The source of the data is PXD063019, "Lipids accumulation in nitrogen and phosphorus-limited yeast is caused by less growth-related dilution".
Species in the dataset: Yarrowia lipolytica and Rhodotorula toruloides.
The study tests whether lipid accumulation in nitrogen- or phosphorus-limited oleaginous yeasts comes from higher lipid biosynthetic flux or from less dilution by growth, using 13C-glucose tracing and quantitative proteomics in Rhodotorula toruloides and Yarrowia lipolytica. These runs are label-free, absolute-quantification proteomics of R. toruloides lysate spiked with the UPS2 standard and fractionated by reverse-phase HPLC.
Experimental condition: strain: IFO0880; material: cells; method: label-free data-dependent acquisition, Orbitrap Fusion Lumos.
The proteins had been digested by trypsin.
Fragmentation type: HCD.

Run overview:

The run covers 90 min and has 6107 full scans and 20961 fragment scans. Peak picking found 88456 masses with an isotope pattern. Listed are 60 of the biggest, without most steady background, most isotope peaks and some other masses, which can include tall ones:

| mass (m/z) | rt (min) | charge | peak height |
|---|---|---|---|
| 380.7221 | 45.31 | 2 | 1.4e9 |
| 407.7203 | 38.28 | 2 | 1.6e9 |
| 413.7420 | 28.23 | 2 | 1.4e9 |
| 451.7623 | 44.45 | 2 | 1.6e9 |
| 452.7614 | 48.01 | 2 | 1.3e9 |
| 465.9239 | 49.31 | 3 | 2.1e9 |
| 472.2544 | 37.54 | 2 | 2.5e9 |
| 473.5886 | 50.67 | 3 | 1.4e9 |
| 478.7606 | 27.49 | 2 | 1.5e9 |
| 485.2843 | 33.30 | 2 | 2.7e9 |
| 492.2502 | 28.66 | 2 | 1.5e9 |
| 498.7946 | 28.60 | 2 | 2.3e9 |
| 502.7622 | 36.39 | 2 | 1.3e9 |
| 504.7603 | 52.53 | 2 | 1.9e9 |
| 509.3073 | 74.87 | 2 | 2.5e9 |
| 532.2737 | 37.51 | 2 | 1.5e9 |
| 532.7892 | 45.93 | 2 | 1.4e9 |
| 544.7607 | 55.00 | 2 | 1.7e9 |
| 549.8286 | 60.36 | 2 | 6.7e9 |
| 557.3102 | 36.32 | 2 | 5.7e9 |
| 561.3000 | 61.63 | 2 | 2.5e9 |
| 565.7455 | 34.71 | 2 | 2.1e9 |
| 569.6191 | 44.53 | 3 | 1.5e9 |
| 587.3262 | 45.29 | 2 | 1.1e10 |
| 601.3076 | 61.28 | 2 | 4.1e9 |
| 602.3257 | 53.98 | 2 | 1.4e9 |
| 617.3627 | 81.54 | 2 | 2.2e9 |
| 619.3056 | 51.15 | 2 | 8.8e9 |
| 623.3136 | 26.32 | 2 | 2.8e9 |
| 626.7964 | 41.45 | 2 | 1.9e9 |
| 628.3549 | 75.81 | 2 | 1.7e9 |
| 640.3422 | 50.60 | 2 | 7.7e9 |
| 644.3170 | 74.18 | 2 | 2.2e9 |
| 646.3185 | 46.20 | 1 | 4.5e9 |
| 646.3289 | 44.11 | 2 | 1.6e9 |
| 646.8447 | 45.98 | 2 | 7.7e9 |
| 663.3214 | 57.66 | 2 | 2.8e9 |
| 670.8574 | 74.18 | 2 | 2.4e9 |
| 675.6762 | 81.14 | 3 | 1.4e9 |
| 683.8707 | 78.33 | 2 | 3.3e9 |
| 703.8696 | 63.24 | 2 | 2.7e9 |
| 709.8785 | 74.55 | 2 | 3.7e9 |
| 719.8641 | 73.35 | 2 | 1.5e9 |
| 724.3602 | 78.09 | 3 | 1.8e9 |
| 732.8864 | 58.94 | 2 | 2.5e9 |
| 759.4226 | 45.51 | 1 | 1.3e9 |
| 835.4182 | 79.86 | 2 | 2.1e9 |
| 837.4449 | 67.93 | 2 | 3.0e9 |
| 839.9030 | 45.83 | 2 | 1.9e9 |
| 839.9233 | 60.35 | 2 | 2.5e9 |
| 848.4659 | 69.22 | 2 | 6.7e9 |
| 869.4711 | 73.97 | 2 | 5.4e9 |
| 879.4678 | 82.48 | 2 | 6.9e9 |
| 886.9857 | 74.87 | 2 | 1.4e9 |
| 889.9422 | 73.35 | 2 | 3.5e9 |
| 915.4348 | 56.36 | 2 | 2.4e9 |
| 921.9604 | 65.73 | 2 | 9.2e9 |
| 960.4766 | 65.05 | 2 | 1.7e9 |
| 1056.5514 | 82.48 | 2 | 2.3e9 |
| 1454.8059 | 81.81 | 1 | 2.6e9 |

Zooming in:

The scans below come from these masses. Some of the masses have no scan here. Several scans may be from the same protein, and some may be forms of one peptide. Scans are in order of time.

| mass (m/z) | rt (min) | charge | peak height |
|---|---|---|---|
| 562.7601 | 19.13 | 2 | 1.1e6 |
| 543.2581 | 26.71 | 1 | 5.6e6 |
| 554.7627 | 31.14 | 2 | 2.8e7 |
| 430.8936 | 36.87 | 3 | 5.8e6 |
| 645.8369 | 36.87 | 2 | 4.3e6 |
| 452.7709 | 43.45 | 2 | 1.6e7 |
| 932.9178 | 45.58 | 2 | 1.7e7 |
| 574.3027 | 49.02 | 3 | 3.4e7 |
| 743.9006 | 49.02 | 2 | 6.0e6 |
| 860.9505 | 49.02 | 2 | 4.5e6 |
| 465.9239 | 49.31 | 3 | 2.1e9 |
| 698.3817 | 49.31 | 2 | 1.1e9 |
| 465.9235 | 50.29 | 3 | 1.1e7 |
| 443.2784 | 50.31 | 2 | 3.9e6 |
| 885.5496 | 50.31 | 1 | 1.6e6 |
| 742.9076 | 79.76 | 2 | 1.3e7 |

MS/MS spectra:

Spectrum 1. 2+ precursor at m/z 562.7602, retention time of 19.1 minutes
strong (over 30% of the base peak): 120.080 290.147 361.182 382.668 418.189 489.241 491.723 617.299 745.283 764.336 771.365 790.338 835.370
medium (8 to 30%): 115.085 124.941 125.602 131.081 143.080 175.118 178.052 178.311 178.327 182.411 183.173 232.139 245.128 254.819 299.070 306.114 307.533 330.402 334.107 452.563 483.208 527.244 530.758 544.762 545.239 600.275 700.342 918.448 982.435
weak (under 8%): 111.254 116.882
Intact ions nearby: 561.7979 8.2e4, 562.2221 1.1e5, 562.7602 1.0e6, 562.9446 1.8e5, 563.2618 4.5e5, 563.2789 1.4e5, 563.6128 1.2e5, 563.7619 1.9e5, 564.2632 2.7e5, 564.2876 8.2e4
Proposed peptide: AAFAM[Oxidation]QQEGR
Confidence: 0.99
From: BY PROTMAP: gi|472582353|gb|EMS20045.1| calcofluor white hypersensitive protein [Rhodosporidium toruloides NP11] gi|647400258|emb|CDR45558.1| RHTO0S11e01970g1_1 [Rhodosporidium toruloides] (FGENESH: predicted gene_3.70, A0A0K3CA62)
Interpreted peaks:
mz,ion
175.118,y1
232.139,y2
489.241,y4
617.299,y5
382.668,y6^2+
835.370,y7
418.189,y7^2+
982.435,y8
491.723,y8^2+
527.244,y9^2+
143.080,b2
290.147,b3
361.182,b4
764.336,b7
600.275,y5-NH3
483.208,y8-NH3^2+
700.342,b7-CH4SO
115.085,a2
530.758,parent-CH4SO^2+
120.080,immonium F

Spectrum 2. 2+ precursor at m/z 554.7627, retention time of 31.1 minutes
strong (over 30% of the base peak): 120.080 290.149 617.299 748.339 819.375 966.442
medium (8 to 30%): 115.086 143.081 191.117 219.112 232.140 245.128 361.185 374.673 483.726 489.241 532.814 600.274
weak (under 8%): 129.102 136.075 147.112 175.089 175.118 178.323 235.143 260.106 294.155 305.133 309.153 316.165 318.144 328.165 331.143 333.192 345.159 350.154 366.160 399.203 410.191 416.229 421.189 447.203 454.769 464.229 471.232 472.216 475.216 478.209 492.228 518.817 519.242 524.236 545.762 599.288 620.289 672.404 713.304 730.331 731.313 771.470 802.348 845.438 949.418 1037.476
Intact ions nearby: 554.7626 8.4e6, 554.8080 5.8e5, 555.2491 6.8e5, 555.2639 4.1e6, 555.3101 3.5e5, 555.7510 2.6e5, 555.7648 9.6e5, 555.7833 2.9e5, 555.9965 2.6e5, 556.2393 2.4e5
Against scan 1, this peptide measures about 16.00 Da lighter. Shared peaks include that scan's b2, b3, b4, y1, y2, y4 and y5. Shifted by that mass, divided by the ion's charge: that scan's b7 to 748.339, y6^2+ to 374.673, y7 to 819.375, y7^2+ to 410.191, y8 to 966.442.
Proposed peptide: AAFAMQQEGR
Confidence: 0.99
From: BY PROTMAP: gi|472582353|gb|EMS20045.1| calcofluor white hypersensitive protein [Rhodosporidium toruloides NP11] gi|647400258|emb|CDR45558.1| RHTO0S11e01970g1_1 [Rhodosporidium toruloides] (FGENESH: predicted gene_3.70, A0A0K3CA62)
Interpreted peaks:
mz,ion
175.118,y1
232.140,y2
489.241,y4
617.299,y5
309.153,y5^2+
374.673,y6^2+
819.375,y7
410.191,y7^2+
966.442,y8
483.726,y8^2+
1037.476,y9
519.242,y9^2+
143.081,b2
290.149,b3
361.185,b4
492.228,b5
620.289,b6
748.339,b7
471.232,y4-H2O
472.216,y4-NH3
599.288,y5-H2O
600.274,y5-NH3
366.160,y6-NH3^2+
802.348,y7-NH3
949.418,y8-NH3
475.216,y8-NH3^2+
730.331,b7-H2O
731.313,b7-NH3
115.086,a2
333.192,a4
464.229,a5
545.762,parent-H2O^2+
191.117,int(AF-CO)
219.112,int(AF)
260.106,int(MQ)
331.143,int(AMQ)
350.154,int(FAM)
421.189,int(AFAM)
478.209,int(FAMQ)
120.080,immonium F

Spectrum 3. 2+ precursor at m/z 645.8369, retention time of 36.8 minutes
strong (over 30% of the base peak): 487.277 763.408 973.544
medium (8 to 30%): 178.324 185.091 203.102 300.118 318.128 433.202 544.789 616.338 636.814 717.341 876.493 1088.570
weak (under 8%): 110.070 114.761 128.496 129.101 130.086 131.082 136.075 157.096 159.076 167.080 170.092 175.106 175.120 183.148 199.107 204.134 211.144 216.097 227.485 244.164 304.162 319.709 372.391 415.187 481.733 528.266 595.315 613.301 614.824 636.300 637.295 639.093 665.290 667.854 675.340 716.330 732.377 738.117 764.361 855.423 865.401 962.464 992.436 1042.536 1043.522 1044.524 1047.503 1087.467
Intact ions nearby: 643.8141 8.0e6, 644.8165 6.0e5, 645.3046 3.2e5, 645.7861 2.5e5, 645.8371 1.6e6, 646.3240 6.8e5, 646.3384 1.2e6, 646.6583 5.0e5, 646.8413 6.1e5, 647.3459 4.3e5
Proposed peptide: TTN[Deamidated]PLFESRPK
Confidence: 0.99
From: 60S ribosomal protein L8 (RHTO0S_09e06436g, A0A061B9L5)
Interpreted peaks:
mz,ion
244.164,y2
616.338,y5
763.408,y6
876.493,y7
973.544,y8
487.277,y8^2+
1088.570,y9
544.789,y9^2+
595.315,y10^2+
203.102,b2
318.128,b3
415.187,b4
528.266,b5
675.340,b6
1047.503,b9
129.101,y1-H2O
130.086,y1-NH3
185.091,b2-H2O
300.118,b3-H2O
175.106,a2
183.148,int(PL-CO)
211.144,int(PL)

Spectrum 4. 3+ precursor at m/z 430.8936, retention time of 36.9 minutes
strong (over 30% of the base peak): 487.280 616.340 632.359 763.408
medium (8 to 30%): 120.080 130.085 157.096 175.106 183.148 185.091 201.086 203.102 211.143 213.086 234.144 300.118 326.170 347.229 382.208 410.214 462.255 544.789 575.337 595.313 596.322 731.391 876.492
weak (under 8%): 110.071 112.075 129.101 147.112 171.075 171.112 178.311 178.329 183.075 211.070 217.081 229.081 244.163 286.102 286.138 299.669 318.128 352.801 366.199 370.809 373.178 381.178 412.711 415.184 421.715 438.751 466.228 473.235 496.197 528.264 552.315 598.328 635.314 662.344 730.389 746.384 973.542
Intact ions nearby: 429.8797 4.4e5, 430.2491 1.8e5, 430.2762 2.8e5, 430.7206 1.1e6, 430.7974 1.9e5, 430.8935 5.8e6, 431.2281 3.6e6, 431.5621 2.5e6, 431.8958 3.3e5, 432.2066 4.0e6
Same neutral mass as scan 3, in a different charge state and at about the same time. Recurring here: that scan's y2, y5, y6, y7, y8, y8^2+, y9^2+ and y10^2+.
Proposed peptide: TTN[Deamidated]PLFESRPK
Confidence: 0.99
From: 60S ribosomal protein L8 (RHTO0S_09e06436g, A0A061B9L5)
Interpreted peaks:
mz,ion
147.112,y1
244.163,y2
616.340,y5
763.408,y6
382.208,y6^2+
876.492,y7
438.751,y7^2+
973.542,y8
487.280,y8^2+
544.789,y9^2+
595.313,y10^2+
203.102,b2
318.128,b3
415.184,b4
528.264,b5
129.101,y1-H2O
130.085,y1-NH3
598.328,y5-H2O
299.669,y5-H2O^2+
746.384,y6-NH3
185.091,b2-H2O
300.118,b3-H2O
175.106,a2
183.148,int(PL-CO)
211.143,int(PL)
213.086,int(N[Deamidated]P)
217.081,int(TN[Deamidated])
326.170,int(N[Deamidated]PL)
473.235,int(N[Deamidated]PLF)
730.389,int(PLFESR)
120.080,immonium F

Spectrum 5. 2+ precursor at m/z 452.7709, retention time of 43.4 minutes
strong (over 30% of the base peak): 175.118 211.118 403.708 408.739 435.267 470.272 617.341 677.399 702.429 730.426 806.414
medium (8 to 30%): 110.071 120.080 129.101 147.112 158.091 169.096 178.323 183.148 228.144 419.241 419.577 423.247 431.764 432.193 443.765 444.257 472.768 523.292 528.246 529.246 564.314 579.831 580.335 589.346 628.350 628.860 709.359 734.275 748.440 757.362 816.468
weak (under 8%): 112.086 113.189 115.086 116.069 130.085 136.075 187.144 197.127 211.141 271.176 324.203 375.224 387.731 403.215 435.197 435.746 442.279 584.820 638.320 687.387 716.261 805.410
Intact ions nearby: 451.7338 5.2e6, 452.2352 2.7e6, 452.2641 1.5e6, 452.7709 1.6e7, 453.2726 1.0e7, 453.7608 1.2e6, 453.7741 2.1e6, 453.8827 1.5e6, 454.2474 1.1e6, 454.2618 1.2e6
Proposed peptide: ARLEFLR
Confidence: 0.80
From: DNA 5'-3' helicase (AAT19DRAFT_11041, A0A2S9ZYR2), if the peptide is right
Interpreted peaks:
mz,ion
175.118,y1
435.267,y3
564.314,y4
677.399,y5
228.144,b2
470.272,b4
617.341,b5
730.426,b6
158.091,y1-NH3
271.176,y2-NH3
816.468,y6-NH3
408.739,y6-NH3^2+
211.118,b2-NH3
324.203,b3-NH3
442.279,a4
589.346,a5
702.429,a6
443.765,parent-H2O^2+
444.257,parent-NH3^2+
112.086,immonium R-NH3
120.080,immonium F

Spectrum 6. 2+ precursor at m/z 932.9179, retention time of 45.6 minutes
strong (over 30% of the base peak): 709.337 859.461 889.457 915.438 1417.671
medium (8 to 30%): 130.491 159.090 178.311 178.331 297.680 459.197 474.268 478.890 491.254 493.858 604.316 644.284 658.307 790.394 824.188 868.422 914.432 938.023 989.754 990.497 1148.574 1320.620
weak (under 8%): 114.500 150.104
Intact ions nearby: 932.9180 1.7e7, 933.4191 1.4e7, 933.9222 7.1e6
Proposed peptide: DGTSSPGDSAMPASLTTNR
Confidence: 0.90
From: BY PROTMAP: gi|647402794|emb|CDR48995.1| RHTO0S22e00870g1_1 [Rhodosporidium toruloides] (FGENESH: predicted gene_15.176, A0A0K3CN26)
Interpreted peaks:
mz,ion
491.254,y4
859.461,y8
990.497,y9
1148.574,y11
1320.620,y13
1417.671,y14
709.337,y14^2+

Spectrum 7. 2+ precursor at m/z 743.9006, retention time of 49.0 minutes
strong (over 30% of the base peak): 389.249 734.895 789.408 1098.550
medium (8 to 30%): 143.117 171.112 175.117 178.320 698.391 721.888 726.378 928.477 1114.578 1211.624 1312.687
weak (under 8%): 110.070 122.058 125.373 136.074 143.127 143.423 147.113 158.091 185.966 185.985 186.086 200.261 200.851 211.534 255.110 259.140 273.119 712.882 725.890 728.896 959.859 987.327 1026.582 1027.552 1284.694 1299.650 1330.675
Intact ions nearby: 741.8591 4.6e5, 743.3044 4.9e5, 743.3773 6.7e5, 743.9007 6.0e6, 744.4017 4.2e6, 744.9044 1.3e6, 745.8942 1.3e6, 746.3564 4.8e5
Proposed peptide: GIGQSVRPTSDLTR
Confidence: 0.90
From: 60S ribosomal protein L8 (RHTO0S_09e06436g, A0A061B9L5)
Interpreted peaks:
mz,ion
175.117,y1
389.249,y3
789.408,y7
171.112,b2
698.391,b7
1098.550,b11
1211.624,b12
1312.687,b13
158.091,y1-NH3
259.140,y2-NH3
928.477,y8-NH3
1027.552,y9-NH3
1114.578,y10-NH3
1299.650,y12-NH3
143.117,a2
734.895,parent-H2O^2+
186.086,int(GQ)
255.110,int(GQS-H2O)
273.119,int(GQS)

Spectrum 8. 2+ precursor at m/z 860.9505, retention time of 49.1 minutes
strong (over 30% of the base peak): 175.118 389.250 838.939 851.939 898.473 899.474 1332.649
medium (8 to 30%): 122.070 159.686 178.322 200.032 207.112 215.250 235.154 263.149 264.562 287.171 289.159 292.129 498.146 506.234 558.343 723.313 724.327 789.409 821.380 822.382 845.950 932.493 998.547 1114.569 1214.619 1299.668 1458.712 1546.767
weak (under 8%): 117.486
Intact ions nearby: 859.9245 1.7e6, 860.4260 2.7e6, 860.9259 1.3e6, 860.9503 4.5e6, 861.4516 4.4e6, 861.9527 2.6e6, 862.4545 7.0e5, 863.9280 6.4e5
Compared with scan 7, this peptide measures about 234.10 Da heavier. The two peak together, so the shorter may have broken off the longer in the ion source. Recurring here: scan 7's y1, y3 and y7. Shifted by that mass: scan 7's b7 to 932.493 (b9 here), b11 to 1332.649 (b13 here).
Proposed peptide: SFGIGQSVRPTSDLTR
Confidence: 0.90
From: 60S ribosomal protein L8 (RHTO0S_09e06436g, A0A061B9L5)
Interpreted peaks:
mz,ion
175.118,y1
389.250,y3
789.409,y7
292.129,b3
932.493,b9
1332.649,b13
1299.668,y12-NH3
207.112,a2
851.939,parent-H2O^2+

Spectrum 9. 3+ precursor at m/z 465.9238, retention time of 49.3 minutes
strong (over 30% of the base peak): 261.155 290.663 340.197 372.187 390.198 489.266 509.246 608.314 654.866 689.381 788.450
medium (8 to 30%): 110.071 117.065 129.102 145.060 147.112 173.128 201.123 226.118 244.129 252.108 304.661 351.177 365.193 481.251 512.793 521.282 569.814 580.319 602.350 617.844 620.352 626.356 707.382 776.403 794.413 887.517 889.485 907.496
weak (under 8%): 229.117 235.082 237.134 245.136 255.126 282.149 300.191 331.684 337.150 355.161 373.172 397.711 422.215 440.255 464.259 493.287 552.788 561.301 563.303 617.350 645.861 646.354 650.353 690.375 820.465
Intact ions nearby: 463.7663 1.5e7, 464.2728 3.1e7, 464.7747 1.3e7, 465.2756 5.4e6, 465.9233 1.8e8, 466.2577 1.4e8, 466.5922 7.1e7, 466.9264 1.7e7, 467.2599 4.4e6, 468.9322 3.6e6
Proposed peptide: SGLNHVVSLVENK
Confidence: 0.99
From: 60S ribosomal protein L8 (RHTO0S_09e06436g, A0A061B9L5)
Interpreted peaks:
mz,ion
147.112,y1
261.155,y2
390.198,y3
489.266,y4
245.136,y4^2+
602.350,y5
689.381,y6
788.450,y7
887.517,y8
512.793,y9^2+
569.814,y10^2+
626.356,y11^2+
654.866,y12^2+
145.060,b2
372.187,b4
509.246,b5
255.126,b5^2+
608.314,b6
304.661,b6^2+
707.382,b7
794.413,b8
397.711,b8^2+
907.496,b9
129.102,y1-H2O
244.129,y2-NH3
373.172,y3-NH3
561.301,y10-NH3^2+
617.350,y11-H2O^2+
617.844,y11-NH3^2+
645.861,y12-H2O^2+
646.354,y12-NH3^2+
355.161,b4-NH3
776.403,b8-H2O
889.485,b9-H2O
117.065,a2
481.251,a5
580.319,a6
173.128,int(SL-CO)
201.123,int(SL)
229.117,int(VE)
237.134,int(HV)
252.108,int(NH)
300.191,int(VSL)
351.177,int(NHV)
365.193,int(LNH)
422.215,int(GLNH)
464.259,int(LNHV)
110.071,immonium H

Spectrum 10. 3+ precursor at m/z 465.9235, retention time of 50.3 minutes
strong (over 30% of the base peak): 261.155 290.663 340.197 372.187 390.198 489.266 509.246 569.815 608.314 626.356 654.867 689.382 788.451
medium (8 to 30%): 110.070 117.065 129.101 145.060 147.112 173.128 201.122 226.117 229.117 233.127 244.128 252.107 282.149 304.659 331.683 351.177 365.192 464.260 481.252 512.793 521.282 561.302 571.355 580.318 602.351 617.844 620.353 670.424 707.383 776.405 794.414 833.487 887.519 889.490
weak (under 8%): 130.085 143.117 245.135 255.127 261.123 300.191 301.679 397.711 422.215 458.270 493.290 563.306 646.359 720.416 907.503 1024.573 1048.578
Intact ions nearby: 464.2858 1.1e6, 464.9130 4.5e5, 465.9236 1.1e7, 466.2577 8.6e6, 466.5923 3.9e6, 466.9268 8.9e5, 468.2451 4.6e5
Same precursor as scan 9. The peaks in common include that scan's y5, y6, y7, y8, y9^2+, y10^2+, y11^2+ and y12^2+.
Proposed peptide: SGLNHVVSLVENK
Confidence: 0.99
From: 60S ribosomal protein L8 (RHTO0S_09e06436g, A0A061B9L5)
Interpreted peaks:
mz,ion
147.112,y1
261.155,y2
390.198,y3
489.266,y4
245.135,y4^2+
602.351,y5
301.679,y5^2+
689.382,y6
788.451,y7
887.519,y8
1024.573,y9
512.793,y9^2+
569.815,y10^2+
626.356,y11^2+
654.867,y12^2+
145.060,b2
372.187,b4
509.246,b5
255.127,b5^2+
608.314,b6
304.659,b6^2+
707.383,b7
794.414,b8
397.711,b8^2+
907.503,b9
129.101,y1-H2O
130.085,y1-NH3
244.128,y2-NH3
561.302,y10-NH3^2+
617.844,y11-NH3^2+
646.359,y12-NH3^2+
776.405,b8-H2O
889.490,b9-H2O
117.065,a2
481.252,a5
580.318,a6
173.128,int(SL-CO)
201.122,int(SL)
229.117,int(VE)
252.107,int(NH)
300.191,int(VSL)
351.177,int(NHV)
365.192,int(LNH)
422.215,int(GLNH)
464.260,int(LNHV)
110.070,immonium H

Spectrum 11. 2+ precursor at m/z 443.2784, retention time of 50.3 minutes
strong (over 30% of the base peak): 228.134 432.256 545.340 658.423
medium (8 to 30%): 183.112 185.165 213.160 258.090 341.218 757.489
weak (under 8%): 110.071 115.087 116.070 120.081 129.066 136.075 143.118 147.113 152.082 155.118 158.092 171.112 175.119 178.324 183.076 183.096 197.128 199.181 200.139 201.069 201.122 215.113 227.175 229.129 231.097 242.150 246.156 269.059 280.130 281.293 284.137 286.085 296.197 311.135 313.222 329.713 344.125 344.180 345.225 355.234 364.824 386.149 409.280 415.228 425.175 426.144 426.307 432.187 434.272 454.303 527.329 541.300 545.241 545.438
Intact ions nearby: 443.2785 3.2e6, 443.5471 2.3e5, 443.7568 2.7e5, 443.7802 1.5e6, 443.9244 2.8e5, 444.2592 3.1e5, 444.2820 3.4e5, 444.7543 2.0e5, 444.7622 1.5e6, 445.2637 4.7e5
Proposed peptide: GAVLLSVAR
Confidence: 0.99
From: DNA 5'-3' helicase (AAT19DRAFT_11041, A0A2S9ZYR2)
Interpreted peaks:
mz,ion
175.119,y1
246.156,y2
345.225,y3
432.256,y4
545.340,y5
658.423,y6
329.713,y6^2+
757.489,y7
129.066,b2
228.134,b3
341.218,b4
454.303,b5
158.092,y1-NH3
229.129,y2-NH3
415.228,y4-NH3
527.329,y5-H2O
200.139,a3
313.222,a4
426.307,a5
434.272,parent-H2O^2+
143.118,int(AV-CO)
171.112,int(AV)
183.112,int(LS-H2O)
185.165,int(VL-CO)
199.181,int(LL-CO)
201.122,int(LS)
213.160,int(VL)
227.175,int(LL)

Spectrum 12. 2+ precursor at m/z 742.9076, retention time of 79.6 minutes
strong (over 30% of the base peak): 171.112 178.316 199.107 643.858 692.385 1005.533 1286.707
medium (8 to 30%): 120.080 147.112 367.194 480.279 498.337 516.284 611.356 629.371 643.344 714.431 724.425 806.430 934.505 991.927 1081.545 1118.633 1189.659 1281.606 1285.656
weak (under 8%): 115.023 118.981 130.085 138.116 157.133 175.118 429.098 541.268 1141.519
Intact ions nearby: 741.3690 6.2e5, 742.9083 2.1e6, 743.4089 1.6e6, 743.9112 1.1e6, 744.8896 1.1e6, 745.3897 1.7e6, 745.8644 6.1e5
Proposed peptide: TPPAIAQFANVLDK
Confidence: 0.99
From: 60S ribosomal protein L8 (RHTO0S_09e06436g, A0A061B9L5)
Interpreted peaks:
mz,ion
147.112,y1
806.430,y7
934.505,y8
1005.533,y9
1118.633,y10
1189.659,y11
1286.707,y12
643.858,y12^2+
692.385,y13^2+
199.107,b2
367.194,b4
480.279,b5
130.085,y1-NH3
171.112,a2
120.080,immonium F

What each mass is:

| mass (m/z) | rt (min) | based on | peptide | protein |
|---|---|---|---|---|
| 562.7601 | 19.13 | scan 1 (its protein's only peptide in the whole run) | AAFAM[Oxidation]QQEGR | BY PROTMAP: gi|472582353|gb|EMS20045.1| calcofluor white hypersensitive protein [Rhodosporidium toruloides NP11] gi|647400258|emb|CDR45558.1| RHTO0S11e01970g1_1 [Rhodosporidium toruloides] (A0A0K3CA62) (rests on one peptide) |
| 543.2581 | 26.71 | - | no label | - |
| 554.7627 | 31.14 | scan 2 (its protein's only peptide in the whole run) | AAFAMQQEGR | BY PROTMAP: gi|472582353|gb|EMS20045.1| calcofluor white hypersensitive protein [Rhodosporidium toruloides NP11] gi|647400258|emb|CDR45558.1| RHTO0S11e01970g1_1 [Rhodosporidium toruloides] (A0A0K3CA62) (rests on one peptide) |
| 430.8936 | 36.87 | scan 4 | TTN[Deamidated]PLFESRPK | 60S ribosomal protein L8 (A0A061B9L5) |
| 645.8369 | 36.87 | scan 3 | TTN[Deamidated]PLFESRPK | 60S ribosomal protein L8 (A0A061B9L5) |
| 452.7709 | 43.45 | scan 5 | ARLEFLR (uncertain) | DNA 5'-3' helicase (A0A2S9ZYR2), if the peptide is right |
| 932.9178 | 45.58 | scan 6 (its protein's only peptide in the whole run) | DGTSSPGDSAMPASLTTNR | BY PROTMAP: gi|647402794|emb|CDR48995.1| RHTO0S22e00870g1_1 [Rhodosporidium toruloides] (A0A0K3CN26) (rests on one peptide) |
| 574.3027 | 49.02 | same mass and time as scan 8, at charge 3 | SFGIGQSVRPTSDLTR | 60S ribosomal protein L8 (A0A061B9L5) |
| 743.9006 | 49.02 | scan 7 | GIGQSVRPTSDLTR | 60S ribosomal protein L8 (A0A061B9L5) |
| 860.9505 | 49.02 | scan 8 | SFGIGQSVRPTSDLTR | 60S ribosomal protein L8 (A0A061B9L5) |
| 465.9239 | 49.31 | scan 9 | SGLNHVVSLVENK | 60S ribosomal protein L8 (A0A061B9L5) |
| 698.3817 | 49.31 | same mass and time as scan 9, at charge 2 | SGLNHVVSLVENK | 60S ribosomal protein L8 (A0A061B9L5) |
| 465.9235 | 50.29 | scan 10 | SGLNHVVSLVENK | 60S ribosomal protein L8 (A0A061B9L5) |
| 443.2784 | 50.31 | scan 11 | GAVLLSVAR | DNA 5'-3' helicase (A0A2S9ZYR2) |
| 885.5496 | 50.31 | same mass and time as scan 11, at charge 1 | GAVLLSVAR | DNA 5'-3' helicase (A0A2S9ZYR2) |
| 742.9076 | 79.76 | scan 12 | TPPAIAQFANVLDK | 60S ribosomal protein L8 (A0A061B9L5) |

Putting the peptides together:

- Scans 3, 4, 7, 8, 9, 10 and 12: 5 peptides of 60S ribosomal protein L8 (RHTO0S_09e06436g, A0A061B9L5). These scans cover residues 20-46, 69-82 and 132-144 of its 262 residues.